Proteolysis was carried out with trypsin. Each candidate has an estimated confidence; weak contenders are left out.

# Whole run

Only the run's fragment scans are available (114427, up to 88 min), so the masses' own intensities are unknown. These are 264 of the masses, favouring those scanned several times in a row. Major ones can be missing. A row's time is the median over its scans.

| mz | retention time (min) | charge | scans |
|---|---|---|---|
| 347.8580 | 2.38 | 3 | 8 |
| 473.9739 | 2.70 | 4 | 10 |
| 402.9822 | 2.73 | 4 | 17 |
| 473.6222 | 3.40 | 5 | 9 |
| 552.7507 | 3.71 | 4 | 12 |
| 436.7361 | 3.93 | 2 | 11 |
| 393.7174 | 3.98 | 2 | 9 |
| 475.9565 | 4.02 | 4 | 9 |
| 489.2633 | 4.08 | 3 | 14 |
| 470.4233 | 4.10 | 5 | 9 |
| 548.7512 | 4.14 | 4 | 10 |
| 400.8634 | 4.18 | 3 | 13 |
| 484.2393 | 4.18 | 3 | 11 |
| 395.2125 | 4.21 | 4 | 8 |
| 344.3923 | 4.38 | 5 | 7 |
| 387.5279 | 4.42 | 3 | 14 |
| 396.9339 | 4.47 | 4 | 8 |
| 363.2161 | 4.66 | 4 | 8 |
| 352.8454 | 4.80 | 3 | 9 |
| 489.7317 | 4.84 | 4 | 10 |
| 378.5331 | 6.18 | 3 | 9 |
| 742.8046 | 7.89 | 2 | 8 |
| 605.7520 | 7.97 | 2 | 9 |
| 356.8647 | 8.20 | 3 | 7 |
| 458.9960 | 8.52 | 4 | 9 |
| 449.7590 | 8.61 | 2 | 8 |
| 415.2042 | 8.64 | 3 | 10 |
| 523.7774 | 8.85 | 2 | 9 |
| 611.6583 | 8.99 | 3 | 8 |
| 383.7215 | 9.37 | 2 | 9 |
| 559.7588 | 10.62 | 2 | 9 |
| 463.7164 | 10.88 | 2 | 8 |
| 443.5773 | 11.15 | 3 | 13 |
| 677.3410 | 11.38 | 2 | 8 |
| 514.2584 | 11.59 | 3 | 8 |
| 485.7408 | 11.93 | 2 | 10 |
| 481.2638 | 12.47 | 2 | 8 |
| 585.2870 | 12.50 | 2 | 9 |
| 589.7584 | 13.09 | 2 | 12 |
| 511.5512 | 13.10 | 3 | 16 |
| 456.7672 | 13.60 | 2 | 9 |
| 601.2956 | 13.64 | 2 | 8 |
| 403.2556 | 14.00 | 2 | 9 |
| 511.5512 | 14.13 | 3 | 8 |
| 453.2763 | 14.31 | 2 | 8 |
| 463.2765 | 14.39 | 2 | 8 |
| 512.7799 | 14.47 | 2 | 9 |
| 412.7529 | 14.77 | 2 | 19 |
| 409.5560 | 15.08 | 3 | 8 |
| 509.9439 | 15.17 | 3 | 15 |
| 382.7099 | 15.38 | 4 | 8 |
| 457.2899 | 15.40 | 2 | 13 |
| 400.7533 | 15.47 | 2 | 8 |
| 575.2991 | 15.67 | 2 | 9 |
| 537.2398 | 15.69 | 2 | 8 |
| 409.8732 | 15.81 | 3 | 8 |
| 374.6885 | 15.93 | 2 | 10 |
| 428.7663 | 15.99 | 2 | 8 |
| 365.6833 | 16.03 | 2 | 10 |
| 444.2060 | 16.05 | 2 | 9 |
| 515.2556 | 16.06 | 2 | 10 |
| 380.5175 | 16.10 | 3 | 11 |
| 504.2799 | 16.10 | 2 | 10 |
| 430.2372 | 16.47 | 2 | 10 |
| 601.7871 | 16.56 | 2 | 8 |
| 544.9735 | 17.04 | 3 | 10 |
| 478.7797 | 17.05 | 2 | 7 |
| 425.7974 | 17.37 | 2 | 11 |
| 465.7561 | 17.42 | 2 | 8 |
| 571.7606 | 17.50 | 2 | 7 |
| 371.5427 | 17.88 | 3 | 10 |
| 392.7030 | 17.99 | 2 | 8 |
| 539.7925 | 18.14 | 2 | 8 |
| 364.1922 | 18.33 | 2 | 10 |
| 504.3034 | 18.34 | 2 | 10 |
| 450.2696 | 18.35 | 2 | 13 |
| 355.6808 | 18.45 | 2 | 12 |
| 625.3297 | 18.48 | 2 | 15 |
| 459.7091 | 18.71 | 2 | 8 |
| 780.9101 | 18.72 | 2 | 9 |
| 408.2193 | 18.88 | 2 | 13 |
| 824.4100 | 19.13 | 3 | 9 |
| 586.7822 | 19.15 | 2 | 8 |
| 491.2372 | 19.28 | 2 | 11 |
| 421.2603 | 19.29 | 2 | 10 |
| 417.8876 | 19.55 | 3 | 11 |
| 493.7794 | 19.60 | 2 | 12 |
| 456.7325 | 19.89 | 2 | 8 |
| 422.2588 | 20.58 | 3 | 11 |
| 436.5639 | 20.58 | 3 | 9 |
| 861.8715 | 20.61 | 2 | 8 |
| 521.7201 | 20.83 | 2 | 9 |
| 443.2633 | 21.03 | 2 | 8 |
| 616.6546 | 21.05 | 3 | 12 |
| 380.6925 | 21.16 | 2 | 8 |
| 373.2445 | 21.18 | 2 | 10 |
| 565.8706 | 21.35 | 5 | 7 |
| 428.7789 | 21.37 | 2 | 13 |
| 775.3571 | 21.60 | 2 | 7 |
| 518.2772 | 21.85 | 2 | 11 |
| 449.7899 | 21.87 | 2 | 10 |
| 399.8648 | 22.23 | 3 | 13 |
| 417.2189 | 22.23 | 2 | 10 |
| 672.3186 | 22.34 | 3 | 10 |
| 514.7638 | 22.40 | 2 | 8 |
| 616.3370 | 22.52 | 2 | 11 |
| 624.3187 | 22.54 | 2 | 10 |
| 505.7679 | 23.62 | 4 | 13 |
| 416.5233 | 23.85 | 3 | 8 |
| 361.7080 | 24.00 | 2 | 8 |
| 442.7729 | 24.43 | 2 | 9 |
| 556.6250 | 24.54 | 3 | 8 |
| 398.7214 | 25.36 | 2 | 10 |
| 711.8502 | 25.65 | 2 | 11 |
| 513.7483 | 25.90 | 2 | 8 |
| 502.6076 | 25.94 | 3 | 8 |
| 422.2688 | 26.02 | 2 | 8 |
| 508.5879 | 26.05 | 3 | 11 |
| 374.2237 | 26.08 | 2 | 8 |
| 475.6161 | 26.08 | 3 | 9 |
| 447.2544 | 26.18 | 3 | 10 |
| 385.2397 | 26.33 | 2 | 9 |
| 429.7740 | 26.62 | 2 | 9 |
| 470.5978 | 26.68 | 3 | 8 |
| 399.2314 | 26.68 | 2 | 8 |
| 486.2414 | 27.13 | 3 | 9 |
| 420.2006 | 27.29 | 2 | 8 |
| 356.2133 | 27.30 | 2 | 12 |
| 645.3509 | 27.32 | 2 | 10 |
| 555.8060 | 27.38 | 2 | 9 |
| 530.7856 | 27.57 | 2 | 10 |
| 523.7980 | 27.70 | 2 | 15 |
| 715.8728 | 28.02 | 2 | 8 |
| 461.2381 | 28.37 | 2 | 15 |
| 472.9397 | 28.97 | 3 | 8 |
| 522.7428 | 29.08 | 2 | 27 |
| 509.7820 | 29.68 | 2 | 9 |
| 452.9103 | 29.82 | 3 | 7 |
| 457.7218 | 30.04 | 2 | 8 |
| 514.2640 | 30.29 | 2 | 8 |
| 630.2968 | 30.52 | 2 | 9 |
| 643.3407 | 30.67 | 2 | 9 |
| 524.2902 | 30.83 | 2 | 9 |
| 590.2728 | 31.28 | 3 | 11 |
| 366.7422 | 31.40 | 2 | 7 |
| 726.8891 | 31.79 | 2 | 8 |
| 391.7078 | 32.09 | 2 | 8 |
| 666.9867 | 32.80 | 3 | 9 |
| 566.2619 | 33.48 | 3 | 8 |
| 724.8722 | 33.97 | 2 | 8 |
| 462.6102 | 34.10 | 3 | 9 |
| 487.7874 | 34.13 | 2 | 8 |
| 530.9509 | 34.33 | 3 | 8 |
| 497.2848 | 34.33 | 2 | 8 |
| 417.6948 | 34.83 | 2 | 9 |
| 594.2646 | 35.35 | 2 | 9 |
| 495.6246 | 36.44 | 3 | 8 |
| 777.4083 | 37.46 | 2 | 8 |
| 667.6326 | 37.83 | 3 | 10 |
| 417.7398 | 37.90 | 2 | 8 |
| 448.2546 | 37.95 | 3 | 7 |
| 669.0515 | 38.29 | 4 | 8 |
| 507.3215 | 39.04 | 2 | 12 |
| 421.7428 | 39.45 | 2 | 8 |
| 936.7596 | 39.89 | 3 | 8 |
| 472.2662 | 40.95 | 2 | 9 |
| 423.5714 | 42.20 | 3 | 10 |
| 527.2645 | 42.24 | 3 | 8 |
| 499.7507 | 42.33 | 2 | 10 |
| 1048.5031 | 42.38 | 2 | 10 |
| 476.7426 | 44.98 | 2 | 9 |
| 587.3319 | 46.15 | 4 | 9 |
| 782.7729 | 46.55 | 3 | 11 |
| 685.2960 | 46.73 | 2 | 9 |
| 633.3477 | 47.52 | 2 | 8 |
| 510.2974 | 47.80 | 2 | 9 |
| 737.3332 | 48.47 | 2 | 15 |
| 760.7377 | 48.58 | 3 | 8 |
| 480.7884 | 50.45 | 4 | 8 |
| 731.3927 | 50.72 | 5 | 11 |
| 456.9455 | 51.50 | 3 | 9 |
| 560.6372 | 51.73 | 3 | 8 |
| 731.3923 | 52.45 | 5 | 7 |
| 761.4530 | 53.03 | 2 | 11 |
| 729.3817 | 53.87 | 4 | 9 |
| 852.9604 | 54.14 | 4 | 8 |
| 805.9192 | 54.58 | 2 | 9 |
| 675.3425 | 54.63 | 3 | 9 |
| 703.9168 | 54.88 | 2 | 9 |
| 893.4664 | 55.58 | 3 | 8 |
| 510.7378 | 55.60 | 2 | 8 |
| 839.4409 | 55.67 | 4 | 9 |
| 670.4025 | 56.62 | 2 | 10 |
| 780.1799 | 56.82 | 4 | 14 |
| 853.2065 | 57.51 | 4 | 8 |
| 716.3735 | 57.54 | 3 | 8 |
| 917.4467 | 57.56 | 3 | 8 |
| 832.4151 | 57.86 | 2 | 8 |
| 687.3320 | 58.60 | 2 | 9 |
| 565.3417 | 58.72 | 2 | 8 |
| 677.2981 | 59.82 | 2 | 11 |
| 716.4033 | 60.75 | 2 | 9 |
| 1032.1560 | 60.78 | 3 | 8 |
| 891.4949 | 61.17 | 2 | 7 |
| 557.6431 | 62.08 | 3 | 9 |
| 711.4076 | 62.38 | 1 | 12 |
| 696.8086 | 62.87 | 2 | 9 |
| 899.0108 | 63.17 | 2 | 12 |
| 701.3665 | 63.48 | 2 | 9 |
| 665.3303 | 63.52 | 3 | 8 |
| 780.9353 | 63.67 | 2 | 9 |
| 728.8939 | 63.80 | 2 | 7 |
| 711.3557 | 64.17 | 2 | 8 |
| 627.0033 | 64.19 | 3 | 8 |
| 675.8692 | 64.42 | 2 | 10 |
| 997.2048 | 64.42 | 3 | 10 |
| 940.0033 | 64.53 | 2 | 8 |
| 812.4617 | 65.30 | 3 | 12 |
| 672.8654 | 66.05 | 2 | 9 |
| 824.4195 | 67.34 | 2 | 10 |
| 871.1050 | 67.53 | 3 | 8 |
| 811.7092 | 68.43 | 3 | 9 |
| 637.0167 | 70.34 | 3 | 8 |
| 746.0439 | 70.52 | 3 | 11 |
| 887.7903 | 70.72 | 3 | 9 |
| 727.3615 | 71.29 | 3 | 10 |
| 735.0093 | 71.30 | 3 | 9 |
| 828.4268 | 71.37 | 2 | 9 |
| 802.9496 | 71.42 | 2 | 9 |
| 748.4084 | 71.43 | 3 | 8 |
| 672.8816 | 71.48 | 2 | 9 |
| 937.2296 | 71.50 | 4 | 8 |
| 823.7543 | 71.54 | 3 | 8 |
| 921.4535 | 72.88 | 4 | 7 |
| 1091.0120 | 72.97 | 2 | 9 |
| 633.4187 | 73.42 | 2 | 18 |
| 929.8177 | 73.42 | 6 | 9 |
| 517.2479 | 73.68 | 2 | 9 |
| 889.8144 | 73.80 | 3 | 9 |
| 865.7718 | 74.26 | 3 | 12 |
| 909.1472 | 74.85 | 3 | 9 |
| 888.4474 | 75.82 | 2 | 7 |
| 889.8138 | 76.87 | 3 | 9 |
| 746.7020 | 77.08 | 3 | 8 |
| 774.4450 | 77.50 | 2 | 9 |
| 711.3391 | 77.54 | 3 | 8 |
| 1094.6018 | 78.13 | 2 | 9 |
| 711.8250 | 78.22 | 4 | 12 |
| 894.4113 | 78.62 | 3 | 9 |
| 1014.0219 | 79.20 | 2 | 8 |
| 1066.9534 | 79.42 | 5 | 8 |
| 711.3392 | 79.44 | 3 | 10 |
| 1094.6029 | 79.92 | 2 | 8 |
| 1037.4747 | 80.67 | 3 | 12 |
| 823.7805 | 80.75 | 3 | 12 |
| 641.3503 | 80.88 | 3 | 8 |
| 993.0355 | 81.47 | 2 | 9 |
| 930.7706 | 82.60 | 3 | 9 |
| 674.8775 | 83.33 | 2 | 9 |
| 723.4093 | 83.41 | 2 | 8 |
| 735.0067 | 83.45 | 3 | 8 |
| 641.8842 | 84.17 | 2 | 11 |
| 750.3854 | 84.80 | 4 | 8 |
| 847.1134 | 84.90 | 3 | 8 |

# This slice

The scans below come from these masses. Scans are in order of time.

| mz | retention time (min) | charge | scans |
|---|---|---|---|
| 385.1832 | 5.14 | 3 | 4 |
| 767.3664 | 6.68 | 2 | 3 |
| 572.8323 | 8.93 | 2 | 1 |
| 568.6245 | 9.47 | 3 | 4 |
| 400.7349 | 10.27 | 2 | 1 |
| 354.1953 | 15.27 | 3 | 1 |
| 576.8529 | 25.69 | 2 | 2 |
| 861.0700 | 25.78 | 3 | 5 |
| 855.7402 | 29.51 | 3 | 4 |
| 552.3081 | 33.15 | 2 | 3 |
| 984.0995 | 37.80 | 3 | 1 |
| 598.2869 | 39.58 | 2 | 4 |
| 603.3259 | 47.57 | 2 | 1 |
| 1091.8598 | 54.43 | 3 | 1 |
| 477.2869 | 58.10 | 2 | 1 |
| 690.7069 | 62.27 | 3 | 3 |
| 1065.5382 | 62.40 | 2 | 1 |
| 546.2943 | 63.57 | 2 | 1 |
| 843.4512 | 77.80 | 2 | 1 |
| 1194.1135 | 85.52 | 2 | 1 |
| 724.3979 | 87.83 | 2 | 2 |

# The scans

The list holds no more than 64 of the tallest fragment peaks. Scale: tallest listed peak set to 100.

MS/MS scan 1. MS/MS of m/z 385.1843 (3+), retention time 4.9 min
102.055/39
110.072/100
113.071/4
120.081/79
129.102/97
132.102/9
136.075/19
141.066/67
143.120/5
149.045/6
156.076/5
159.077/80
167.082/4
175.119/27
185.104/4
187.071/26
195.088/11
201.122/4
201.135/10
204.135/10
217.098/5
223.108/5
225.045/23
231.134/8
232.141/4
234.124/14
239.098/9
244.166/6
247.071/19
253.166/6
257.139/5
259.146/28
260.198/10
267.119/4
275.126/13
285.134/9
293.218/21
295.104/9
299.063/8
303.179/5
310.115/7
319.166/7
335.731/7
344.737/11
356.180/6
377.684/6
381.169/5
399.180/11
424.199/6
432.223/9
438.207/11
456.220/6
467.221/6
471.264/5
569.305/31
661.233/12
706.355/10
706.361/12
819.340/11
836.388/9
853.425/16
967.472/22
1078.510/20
Ion assignments: 132.102 = y1; 260.198 = y2; 569.305 = y5; 706.361 = y6; 853.425 = y7; 967.472 = y8; 187.071 = b2; 1078.510 = y9-H2O; 159.077 = a2; 310.115 = internal-HGD; 399.180 = internal-NFH; 438.207 = internal-HGDK; 102.055 = imm E; 110.072 = imm H; 120.081 = imm F
Hits:
* GENFHHGDKL (firm)

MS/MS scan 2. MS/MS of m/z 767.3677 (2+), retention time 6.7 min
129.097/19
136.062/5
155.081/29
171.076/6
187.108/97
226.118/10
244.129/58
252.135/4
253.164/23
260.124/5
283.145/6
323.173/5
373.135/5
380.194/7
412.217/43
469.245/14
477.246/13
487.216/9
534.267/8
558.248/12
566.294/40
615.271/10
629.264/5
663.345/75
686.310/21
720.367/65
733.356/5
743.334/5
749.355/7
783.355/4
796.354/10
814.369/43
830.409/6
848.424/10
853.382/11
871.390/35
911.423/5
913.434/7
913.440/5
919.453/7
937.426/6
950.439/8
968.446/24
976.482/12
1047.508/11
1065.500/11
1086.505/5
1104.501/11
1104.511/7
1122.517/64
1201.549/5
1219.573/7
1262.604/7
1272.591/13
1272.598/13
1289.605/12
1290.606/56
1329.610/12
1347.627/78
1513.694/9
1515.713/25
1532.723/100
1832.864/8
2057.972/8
Ion assignments: 244.129 = y3; 226.118 = b3; 283.145 = b4; 783.355 = b9; 937.426 = b11; 1290.606 = b16; 1272.598 = b16-H2O; 1262.604 = a16
Hits:
* GAPGEKGEGGPPGAAGPAG (tentative)

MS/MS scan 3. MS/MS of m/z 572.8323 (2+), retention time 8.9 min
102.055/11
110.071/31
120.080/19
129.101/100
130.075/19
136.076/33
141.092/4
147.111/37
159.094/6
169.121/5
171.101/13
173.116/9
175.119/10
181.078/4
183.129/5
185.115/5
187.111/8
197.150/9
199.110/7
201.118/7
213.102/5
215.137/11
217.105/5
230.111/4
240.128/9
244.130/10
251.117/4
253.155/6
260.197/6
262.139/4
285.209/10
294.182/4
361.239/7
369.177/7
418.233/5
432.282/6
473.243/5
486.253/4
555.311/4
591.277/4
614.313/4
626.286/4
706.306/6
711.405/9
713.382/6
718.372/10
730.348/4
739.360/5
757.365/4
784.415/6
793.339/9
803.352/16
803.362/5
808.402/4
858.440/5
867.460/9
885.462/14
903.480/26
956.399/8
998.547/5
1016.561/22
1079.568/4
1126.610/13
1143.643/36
Ion assignments: 147.111 = y1; 260.197 = y2; 361.239 = y3; 432.282 = y4; 903.480 = y8; 1016.561 = y9; 486.253 = b4; 614.313 = b5; 713.382 = b6; 784.415 = b7; 885.462 = b8; 998.547 = b9; 129.101 = y1-H2O; 867.460 = b8-H2O; 102.055 = imm E
Hits:
* KLEDQVATLK (firm)

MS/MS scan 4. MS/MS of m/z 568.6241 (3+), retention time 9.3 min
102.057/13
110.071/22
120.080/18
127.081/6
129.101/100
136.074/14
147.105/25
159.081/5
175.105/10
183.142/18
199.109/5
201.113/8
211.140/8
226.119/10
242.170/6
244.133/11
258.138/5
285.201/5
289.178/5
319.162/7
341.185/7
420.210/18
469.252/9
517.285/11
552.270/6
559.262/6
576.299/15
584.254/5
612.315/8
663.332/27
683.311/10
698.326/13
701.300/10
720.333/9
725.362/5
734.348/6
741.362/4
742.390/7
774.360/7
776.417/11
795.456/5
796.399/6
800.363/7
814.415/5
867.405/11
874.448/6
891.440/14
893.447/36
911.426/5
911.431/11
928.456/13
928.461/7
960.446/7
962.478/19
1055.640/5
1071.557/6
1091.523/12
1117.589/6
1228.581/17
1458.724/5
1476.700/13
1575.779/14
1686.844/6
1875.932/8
Ion assignments: 319.162 = y3; 420.210 = y4; 576.299 = y6; 663.332 = y7; 776.417 = y8; 891.440 = y9; 962.478 = y10; 1091.523 = y11; 1228.581 = y12; 1476.700 = y14; 1575.779 = y15; 742.390 = b6; 928.456 = b8; 725.362 = b6-NH3; 796.399 = b7-NH3; 911.426 = b8-NH3; 102.057 = imm E; 110.071 = imm H; 120.080 = imm F
Hits:
* KVFTHEADLSGVTGDK (firm)

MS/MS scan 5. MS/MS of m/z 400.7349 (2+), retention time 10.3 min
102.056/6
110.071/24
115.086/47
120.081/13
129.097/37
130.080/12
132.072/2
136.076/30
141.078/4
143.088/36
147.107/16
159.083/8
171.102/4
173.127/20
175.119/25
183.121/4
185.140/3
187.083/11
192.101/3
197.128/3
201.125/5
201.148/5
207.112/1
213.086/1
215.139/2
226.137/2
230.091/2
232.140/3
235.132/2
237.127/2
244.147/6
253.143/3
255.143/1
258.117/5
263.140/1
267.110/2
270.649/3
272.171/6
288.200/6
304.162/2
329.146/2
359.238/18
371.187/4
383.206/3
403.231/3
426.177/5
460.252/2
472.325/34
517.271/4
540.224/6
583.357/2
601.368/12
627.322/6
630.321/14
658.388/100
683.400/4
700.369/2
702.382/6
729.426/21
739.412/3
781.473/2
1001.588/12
Ion assignments: 175.119 = y1; 288.200 = y2; 359.238 = y3; 472.325 = y4; 601.368 = y5; 658.388 = y6; 729.426 = y7; 329.146 = b4; 583.357 = y5-H2O; 115.086 = a2; 102.056 = imm E
Hits:
* AAGELALR (firm)

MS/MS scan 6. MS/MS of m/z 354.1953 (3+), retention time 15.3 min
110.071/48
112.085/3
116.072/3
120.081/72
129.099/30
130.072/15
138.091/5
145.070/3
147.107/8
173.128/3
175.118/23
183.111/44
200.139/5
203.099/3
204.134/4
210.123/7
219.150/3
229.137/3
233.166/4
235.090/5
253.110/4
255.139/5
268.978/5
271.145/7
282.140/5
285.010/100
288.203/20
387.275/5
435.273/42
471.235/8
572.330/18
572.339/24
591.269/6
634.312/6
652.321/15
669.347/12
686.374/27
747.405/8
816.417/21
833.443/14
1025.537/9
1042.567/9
Ion assignments: 175.118 = y1; 288.203 = y2; 435.273 = y3; 572.330 = y4; 686.374 = y5; 833.443 = y6; 669.347 = y5-NH3; 816.417 = y6-NH3; 210.123 = b2-H2O; 471.235 = b4-H2O; 200.139 = a2; 110.071 = imm H; 120.081 = imm F
Hits:
* QVFNHFIR (firm)

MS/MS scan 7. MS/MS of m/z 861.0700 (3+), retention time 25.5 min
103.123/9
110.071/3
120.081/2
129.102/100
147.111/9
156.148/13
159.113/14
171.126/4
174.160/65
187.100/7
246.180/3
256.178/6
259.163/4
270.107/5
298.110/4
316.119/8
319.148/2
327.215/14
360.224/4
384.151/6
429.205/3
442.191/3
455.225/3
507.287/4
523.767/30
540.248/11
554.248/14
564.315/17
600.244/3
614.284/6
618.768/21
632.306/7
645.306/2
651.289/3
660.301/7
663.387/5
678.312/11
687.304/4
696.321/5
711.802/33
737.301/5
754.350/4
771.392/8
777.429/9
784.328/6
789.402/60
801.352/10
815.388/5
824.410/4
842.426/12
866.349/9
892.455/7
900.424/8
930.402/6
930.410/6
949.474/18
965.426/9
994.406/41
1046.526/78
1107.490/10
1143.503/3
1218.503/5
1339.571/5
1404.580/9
Ion assignments: 147.111 = y1; 246.180 = y2; 360.224 = y3; 507.287 = y4; 564.315 = y5; 663.387 = y6; 777.429 = y7; 892.455 = y8; 949.474 = y9; 1046.526 = y10; 523.767 = y10^2; 600.244 = b5; 737.301 = b6; 866.349 = b7; 994.406 = b8; 1107.490 = b9; 554.248 = b9^2; 618.768 = b10^2; 711.802 = b12^2; 129.102 = y1-H2O; 930.410 = b8-CH4SO; 1404.580 = b12-H2O; 159.113 = a2; 270.107 = internal-PGD; 384.151 = internal-PGDN; 110.071 = imm H; 120.081 = imm F
Hits:
* SVEM(ox)HHEQLEEGLPGDNVGFNVK (firm)

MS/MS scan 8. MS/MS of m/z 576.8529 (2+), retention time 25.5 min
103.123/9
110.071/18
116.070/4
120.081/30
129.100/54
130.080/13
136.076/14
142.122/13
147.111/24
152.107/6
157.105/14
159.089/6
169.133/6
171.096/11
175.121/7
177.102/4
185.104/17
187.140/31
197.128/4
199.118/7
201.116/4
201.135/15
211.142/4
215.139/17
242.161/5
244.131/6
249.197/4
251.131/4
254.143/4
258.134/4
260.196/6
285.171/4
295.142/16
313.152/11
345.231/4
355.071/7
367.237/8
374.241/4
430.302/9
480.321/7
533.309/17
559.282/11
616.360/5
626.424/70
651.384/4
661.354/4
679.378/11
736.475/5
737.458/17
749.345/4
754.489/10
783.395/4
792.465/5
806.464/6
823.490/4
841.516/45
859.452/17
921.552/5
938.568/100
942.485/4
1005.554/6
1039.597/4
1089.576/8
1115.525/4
Ion assignments: 147.111 = y1; 260.196 = y2; 430.302 = y4; 626.424 = y6; 754.489 = y7; 841.516 = y8; 938.568 = y9; 215.139 = b2; 737.458 = y7-NH3; 921.552 = y9-NH3; 197.128 = b2-H2O; 295.142 = internal-PSQ-H2O; 313.152 = internal-PSQ; 367.237 = internal-PVGL; 480.321 = internal-PVGLI
Hits:
* LTPSQPVGLIK (firm)

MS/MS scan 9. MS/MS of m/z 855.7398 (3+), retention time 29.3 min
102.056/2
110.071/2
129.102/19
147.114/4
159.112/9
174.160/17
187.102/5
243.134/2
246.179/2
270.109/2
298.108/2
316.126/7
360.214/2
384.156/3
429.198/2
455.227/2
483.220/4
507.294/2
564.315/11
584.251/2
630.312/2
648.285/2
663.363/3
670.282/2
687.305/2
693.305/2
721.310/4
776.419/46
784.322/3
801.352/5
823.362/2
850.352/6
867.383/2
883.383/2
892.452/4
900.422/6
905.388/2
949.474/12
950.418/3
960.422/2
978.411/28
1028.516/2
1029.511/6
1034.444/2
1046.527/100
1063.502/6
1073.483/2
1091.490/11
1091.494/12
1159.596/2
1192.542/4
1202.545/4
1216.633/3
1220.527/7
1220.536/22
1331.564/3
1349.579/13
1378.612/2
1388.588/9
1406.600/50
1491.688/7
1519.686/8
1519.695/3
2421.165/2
Compared with scan 7, this peptide measures about 15.99 Da lighter. Shared peaks include that scan's y1, y2, y4, y5, y8, y9 and y10. Shifted by that mass: scan 7's b5 to 584.251, b6 to 721.310, b7 to 850.352, b8 to 978.411, b9 to 1091.494.
Ion assignments: 147.114 = y1; 246.179 = y2; 507.294 = y4; 564.315 = y5; 892.452 = y8; 949.474 = y9; 1046.527 = y10; 1216.633 = y12; 584.251 = b5; 721.310 = b6; 850.352 = b7; 978.411 = b8; 1091.494 = b9; 1220.536 = b10; 1349.579 = b11; 1406.600 = b12; 1519.686 = b13; 129.102 = y1-H2O; 1028.516 = y10-H2O; 1073.483 = b9-H2O; 1331.564 = b11-H2O; 1388.588 = b12-H2O; 159.112 = a2; 950.418 = a8; 1063.502 = a9; 1192.542 = a10; 1378.612 = a12; 1491.688 = a13; 243.134 = internal-LE; 270.109 = internal-PGD; 429.198 = internal-LEEG; 483.220 = internal-PGDNV; 102.056 = imm E; 110.071 = imm H
Hits:
* SVEMHHEQLEEGLPGDNVGFNVK (firm)

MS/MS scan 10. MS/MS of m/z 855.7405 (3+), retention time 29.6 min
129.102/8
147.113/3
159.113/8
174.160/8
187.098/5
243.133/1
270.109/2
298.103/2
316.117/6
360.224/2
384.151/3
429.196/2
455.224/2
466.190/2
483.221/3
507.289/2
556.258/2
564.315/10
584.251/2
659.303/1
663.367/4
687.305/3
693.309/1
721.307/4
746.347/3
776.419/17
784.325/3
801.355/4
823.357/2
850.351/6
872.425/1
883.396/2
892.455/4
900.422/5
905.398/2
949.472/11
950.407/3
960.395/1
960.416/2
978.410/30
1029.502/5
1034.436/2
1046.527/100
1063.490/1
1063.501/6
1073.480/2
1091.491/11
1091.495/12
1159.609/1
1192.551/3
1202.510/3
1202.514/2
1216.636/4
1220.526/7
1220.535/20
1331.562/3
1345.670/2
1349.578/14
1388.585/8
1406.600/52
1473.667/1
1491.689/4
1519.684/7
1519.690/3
The same precursor as scan 9 and at about the same time. Shared peaks include scan 9's b13, y1, y4, y5, y8, y9, y10 and y12.
Ion assignments: 147.113 = y1; 360.224 = y3; 507.289 = y4; 564.315 = y5; 892.455 = y8; 949.472 = y9; 1046.527 = y10; 1159.609 = y11; 1216.636 = y12; 1345.670 = y13; 584.251 = b5; 721.307 = b6; 850.351 = b7; 978.410 = b8; 1091.495 = b9; 1220.535 = b10; 1349.578 = b11; 1406.600 = b12; 1519.684 = b13; 129.102 = y1-H2O; 1029.502 = y10-NH3; 960.395 = b8-H2O; 1073.480 = b9-H2O; 1331.562 = b11-H2O; 1388.585 = b12-H2O; 159.113 = a2; 556.258 = a5; 693.309 = a6; 1063.501 = a9; 1491.689 = a13; 243.133 = internal-LE; 270.109 = internal-PGD; 384.151 = internal-PGDN; 429.196 = internal-LEEG; 483.221 = internal-PGDNV
Hits:
* SVEMHHEQLEEGLPGDNVGFNVK (firm)

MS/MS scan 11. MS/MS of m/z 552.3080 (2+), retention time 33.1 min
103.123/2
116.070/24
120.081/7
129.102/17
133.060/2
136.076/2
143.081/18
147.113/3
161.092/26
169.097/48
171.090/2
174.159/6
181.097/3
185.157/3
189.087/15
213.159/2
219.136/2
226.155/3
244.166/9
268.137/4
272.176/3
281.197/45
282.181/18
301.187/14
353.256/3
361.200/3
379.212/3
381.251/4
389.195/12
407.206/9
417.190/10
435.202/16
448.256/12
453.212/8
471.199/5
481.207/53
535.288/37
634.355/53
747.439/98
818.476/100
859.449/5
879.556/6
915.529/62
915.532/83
Ion assignments: 147.113 = y1; 244.166 = y2; 301.187 = y3; 448.256 = y4; 535.288 = y5; 634.355 = y6; 747.439 = y7; 818.476 = y8; 915.529 = y9; 189.087 = b2; 129.102 = y1-H2O; 226.155 = y2-H2O; 161.092 = a2; 169.097 = internal-PA; 213.159 = internal-LV; 282.181 = internal-PAL; 381.251 = internal-PALV; 120.081 = imm F
Hits:
* STPALVSFGPK (firm)

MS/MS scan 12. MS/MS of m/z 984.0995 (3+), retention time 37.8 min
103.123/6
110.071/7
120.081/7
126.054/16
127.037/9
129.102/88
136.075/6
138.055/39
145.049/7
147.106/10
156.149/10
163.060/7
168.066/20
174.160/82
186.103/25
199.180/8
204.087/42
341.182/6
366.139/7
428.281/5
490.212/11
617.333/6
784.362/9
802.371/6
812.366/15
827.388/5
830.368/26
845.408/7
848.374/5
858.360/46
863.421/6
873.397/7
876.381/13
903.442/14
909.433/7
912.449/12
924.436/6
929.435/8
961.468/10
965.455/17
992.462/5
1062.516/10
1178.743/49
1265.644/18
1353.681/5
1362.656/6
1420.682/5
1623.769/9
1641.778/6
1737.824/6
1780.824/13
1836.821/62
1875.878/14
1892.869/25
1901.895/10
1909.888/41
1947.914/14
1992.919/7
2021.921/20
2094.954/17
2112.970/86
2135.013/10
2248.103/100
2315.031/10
Ion assignments: 617.333 = y5; 961.468 = y9; 1062.516 = y10; 1420.682 = y13; 490.212 = b4; 848.374 = b7; 129.102 = y1-H2O; 830.368 = b7-H2O; 873.397 = b16-H2O^2; 138.055 = HexNAc fragment; 168.066 = HexNAc-2H2O; 204.087 = HexNAc; 366.139 = HexHexNAc; 1909.888 = Y0; 2112.970 = Y1; 110.071 = imm H; 120.081 = imm F
Hits:
* MPFNPNFTTGADFHVSK with an N-glycan of about 1038 Da, composition not settled, taking the precursor as the M+2 isotope peak (good)

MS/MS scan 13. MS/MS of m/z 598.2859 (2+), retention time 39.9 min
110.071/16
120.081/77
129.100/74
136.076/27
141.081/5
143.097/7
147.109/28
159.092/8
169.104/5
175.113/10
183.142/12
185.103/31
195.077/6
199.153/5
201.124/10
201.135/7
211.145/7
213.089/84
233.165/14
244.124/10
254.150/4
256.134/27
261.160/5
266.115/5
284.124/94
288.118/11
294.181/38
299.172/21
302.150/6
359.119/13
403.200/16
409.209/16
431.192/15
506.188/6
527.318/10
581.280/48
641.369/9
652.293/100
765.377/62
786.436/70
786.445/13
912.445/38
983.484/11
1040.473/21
Ion assignments: 294.181 = y2; 409.209 = y3; 652.293 = y6; 765.377 = y7; 912.445 = y8; 983.484 = y9; 213.089 = b2; 284.124 = b3; 431.192 = b4; 195.077 = b2-H2O; 266.115 = b3-H2O; 403.200 = a4; 233.165 = internal-FI-CO; 261.160 = internal-FI; 359.119 = internal-AGDD; 120.081 = imm F
Hits:
* (+26)-EGAFIAGDDFK (good)

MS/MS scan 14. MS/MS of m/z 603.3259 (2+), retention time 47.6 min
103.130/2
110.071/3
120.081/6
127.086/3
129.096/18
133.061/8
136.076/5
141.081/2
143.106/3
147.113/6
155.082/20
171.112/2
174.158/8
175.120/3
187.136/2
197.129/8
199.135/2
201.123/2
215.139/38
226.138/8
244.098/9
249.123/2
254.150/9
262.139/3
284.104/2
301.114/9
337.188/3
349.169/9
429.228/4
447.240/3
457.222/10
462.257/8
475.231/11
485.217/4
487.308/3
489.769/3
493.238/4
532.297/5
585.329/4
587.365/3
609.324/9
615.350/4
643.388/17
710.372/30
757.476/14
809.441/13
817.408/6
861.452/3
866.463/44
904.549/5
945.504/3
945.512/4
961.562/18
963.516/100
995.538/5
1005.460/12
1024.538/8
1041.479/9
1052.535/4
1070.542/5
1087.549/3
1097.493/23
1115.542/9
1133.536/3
Ion assignments: 147.113 = y1; 262.139 = y2; 349.169 = y3; 462.257 = y4; 609.324 = y5; 710.372 = y6; 809.441 = y7; 866.463 = y8; 963.516 = y9; 945.504 = y9-H2O; 215.139 = a2; 127.086 = internal-PG-CO; 155.082 = internal-PG; 201.123 = internal-VT; 249.123 = internal-TF; 254.150 = internal-PGV; 615.350 = internal-PGVTFL; 120.081 = imm F
Hits:
* ELPGVTFLSN(deam)K (firm)

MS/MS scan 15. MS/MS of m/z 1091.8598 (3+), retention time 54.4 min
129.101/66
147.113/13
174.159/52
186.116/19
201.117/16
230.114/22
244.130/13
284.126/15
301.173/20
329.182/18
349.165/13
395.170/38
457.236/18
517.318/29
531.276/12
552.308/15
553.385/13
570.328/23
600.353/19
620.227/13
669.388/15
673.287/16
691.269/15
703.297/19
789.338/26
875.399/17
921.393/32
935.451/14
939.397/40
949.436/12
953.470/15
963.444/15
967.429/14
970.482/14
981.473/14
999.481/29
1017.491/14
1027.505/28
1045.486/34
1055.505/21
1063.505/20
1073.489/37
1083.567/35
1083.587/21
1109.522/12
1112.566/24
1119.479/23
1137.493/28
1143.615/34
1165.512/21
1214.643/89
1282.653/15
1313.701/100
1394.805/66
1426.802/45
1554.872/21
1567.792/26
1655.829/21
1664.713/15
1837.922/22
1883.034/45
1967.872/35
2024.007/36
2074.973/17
Ion assignments: nothing assigned
Hits: unknown

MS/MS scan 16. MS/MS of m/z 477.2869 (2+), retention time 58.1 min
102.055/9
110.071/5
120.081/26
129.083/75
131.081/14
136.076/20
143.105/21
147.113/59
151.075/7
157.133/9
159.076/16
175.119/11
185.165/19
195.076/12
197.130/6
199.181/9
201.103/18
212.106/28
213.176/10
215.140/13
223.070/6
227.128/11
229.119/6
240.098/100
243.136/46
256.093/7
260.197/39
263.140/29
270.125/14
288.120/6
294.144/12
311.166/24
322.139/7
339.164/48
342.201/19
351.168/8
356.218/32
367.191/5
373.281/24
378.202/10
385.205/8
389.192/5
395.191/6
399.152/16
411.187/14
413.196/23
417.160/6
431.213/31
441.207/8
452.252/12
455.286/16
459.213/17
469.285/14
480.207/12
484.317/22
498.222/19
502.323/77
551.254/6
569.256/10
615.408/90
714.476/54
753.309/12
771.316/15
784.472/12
Ion assignments: 147.113 = y1; 260.197 = y2; 373.281 = y3; 502.323 = y4; 615.408 = y5; 714.476 = y6; 240.098 = b2; 339.164 = b3; 452.252 = b4; 484.317 = y4-H2O; 223.070 = b2-NH3; 322.139 = b3-NH3; 215.140 = internal-IE-CO; 243.136 = internal-IE; 342.201 = internal-VIE; 356.218 = internal-IEL; 455.286 = internal-VIEL; 102.055 = imm E
Hits:
* (pyro)-QQVIELLK (firm)

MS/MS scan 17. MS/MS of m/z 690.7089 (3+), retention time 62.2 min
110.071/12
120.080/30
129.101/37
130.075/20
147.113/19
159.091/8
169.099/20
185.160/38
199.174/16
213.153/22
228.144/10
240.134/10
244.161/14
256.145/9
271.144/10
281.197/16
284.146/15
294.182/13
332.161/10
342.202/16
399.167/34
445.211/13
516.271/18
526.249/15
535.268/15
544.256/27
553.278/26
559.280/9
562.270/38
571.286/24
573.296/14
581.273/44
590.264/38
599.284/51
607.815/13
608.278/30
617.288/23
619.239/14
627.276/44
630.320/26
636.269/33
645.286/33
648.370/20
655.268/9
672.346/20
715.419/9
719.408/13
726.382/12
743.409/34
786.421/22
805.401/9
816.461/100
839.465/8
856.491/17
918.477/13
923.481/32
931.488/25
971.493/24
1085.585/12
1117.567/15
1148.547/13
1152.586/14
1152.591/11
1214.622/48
Ion assignments: 147.113 = y1; 648.370 = y5; 719.408 = y6; 816.461 = y7; 931.488 = y8; 1117.567 = y9; 1214.622 = y10; 607.815 = y10^2; 169.099 = b2; 240.134 = b3; 630.320 = b6; 743.409 = b7; 856.491 = b8; 129.101 = y1-H2O; 726.382 = b7-NH3; 839.465 = b8-NH3; 332.161 = internal-PAY; 399.167 = internal-PWD; 445.211 = internal-PAFE; 120.080 = imm F; 159.091 = imm W
Hits:
* APAYINLLPWDPAFEKPK (firm)

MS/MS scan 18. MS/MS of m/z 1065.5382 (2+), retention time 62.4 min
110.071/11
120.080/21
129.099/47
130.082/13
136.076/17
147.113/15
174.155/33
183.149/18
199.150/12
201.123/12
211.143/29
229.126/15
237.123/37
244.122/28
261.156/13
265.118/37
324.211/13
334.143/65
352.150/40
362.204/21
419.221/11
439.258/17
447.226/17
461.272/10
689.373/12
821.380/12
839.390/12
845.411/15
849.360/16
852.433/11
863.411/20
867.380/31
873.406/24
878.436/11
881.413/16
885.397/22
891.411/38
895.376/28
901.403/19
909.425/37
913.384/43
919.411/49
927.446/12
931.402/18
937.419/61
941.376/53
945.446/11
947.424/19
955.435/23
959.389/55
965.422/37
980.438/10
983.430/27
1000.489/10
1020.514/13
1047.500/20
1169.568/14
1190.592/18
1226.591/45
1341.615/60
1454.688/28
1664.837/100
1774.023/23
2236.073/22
Ion assignments: nothing assigned
Hits: unassigned

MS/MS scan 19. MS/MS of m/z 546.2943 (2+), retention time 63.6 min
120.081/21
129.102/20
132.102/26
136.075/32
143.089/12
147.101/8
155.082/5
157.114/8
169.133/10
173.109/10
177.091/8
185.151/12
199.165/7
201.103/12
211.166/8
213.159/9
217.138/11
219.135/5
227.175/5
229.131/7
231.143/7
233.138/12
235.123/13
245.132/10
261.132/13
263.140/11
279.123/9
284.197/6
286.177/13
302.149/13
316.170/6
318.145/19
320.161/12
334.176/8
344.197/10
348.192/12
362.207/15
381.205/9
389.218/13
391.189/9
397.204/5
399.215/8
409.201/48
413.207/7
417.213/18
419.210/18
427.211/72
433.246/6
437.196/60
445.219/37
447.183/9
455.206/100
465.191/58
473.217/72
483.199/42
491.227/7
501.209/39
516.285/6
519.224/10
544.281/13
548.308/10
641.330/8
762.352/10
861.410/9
Ion assignments: 132.102 = y1; 548.308 = y5; 245.132 = b2; 316.170 = b3; 445.219 = b4; 544.281 = b5; 641.330 = b6; 861.410 = b8; 213.159 = y2-H2O; 433.246 = y4-H2O; 217.138 = a2; 516.285 = a5; 136.075 = imm Y
Hits:
* LMAEVPYGVL (good)

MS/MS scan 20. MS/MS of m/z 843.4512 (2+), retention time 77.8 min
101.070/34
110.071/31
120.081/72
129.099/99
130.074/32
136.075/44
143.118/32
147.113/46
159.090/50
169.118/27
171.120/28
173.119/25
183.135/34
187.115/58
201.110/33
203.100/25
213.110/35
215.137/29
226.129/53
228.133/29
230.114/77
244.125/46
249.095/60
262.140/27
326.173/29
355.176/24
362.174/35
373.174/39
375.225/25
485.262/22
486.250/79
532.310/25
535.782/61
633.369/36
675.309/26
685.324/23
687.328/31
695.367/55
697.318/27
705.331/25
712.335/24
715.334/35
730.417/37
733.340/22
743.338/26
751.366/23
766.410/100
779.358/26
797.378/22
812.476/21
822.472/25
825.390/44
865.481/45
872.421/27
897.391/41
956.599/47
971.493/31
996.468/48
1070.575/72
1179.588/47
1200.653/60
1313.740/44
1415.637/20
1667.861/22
Ion assignments: 147.113 = y1; 262.140 = y2; 375.225 = y3; 730.417 = y6; 1200.653 = y10; 1313.740 = y11; 244.125 = b2; 373.174 = b3; 486.250 = b4; 535.782 = b9^2; 825.390 = b7-H2O; 101.070 = imm Q
Hits:
* DKELEDILNQILDK (firm)
Likely interfering peptide: AVGDNDPLDVLEIGEQVAYTGQVK (3+), giving 228.133 = b3; 532.310 = y5; 766.410 = y7; 865.481 = y8; 996.468 = b10

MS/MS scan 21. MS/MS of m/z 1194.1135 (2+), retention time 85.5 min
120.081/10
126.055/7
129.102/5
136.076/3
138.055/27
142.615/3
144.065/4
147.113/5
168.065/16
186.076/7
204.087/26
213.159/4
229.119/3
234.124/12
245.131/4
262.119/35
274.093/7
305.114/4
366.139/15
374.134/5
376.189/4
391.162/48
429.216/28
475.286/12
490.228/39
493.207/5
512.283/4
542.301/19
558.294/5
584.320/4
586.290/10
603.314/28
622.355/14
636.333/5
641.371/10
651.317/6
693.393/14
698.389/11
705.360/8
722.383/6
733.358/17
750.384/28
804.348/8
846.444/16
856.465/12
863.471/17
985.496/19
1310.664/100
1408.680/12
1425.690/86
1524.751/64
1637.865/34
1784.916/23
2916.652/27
Ion assignments: 147.113 = y1; 475.286 = y4; 622.355 = y5; 693.393 = y6; 856.465 = y7; 985.496 = y8; 1310.664 = y11; 1425.690 = y12; 1524.751 = y13; 1637.865 = y14; 1784.916 = y15; 262.119 = b2; 391.162 = b3; 490.228 = b4; 603.314 = b5; 750.384 = b6; 863.471 = b7; 129.102 = y1-H2O; 1408.680 = y12-NH3; 374.134 = b3-NH3; 586.290 = b5-NH3; 733.358 = b6-NH3; 846.444 = b7-NH3; 234.124 = a2; 722.383 = a6; 213.159 = internal-VL; 229.119 = internal-EV; 376.189 = internal-FEV; 120.081 = imm F; 136.076 = imm Y
Hits:
* NFEVLFLVDPIDEYAFSQLK (firm)

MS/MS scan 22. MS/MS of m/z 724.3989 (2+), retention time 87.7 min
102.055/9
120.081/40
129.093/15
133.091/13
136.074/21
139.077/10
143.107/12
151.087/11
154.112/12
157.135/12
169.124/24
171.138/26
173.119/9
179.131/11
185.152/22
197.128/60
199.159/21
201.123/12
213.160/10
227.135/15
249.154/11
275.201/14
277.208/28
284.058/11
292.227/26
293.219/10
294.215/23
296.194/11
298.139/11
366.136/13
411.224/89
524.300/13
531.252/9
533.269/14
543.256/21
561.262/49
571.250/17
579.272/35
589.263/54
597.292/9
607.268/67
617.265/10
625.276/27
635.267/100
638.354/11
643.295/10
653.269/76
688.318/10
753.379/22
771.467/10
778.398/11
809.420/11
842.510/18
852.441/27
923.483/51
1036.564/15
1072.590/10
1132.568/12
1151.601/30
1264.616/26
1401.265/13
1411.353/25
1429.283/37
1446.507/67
Ion assignments: nothing assigned
Hits: unknown

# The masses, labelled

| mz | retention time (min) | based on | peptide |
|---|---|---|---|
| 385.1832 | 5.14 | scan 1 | GENFHHGDKL |
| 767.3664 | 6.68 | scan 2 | GAPGEKGEGGPPGAAGPAG (uncertain) |
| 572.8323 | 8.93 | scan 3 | KLEDQVATLK |
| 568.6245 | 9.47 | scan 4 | KVFTHEADLSGVTGDK |
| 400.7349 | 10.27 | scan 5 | AAGELALR |
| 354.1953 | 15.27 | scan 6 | QVFNHFIR |
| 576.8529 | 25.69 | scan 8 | LTPSQPVGLIK |
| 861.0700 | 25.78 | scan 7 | SVEM(ox)HHEQLEEGLPGDNVGFNVK |
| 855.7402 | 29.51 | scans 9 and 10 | SVEMHHEQLEEGLPGDNVGFNVK |
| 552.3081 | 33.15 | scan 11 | STPALVSFGPK |
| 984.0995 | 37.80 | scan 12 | MPFNPNFTTGADFHVSK, glycosylated (about 1038 Da of glycan, composition uncertain), taking the precursor as the M+2 isotope peak |
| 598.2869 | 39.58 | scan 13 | (+26)-EGAFIAGDDFK |
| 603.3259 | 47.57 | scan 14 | ELPGVTFLSN(deam)K |
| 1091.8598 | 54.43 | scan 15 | unassigned |
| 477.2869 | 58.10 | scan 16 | (pyro)-QQVIELLK |
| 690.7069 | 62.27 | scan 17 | APAYINLLPWDPAFEKPK |
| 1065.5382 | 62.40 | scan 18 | unassigned |
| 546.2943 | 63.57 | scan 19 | LMAEVPYGVL |
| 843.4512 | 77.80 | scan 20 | DKELEDILNQILDK |
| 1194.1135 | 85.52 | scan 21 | NFEVLFLVDPIDEYAFSQLK |
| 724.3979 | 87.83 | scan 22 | unassigned |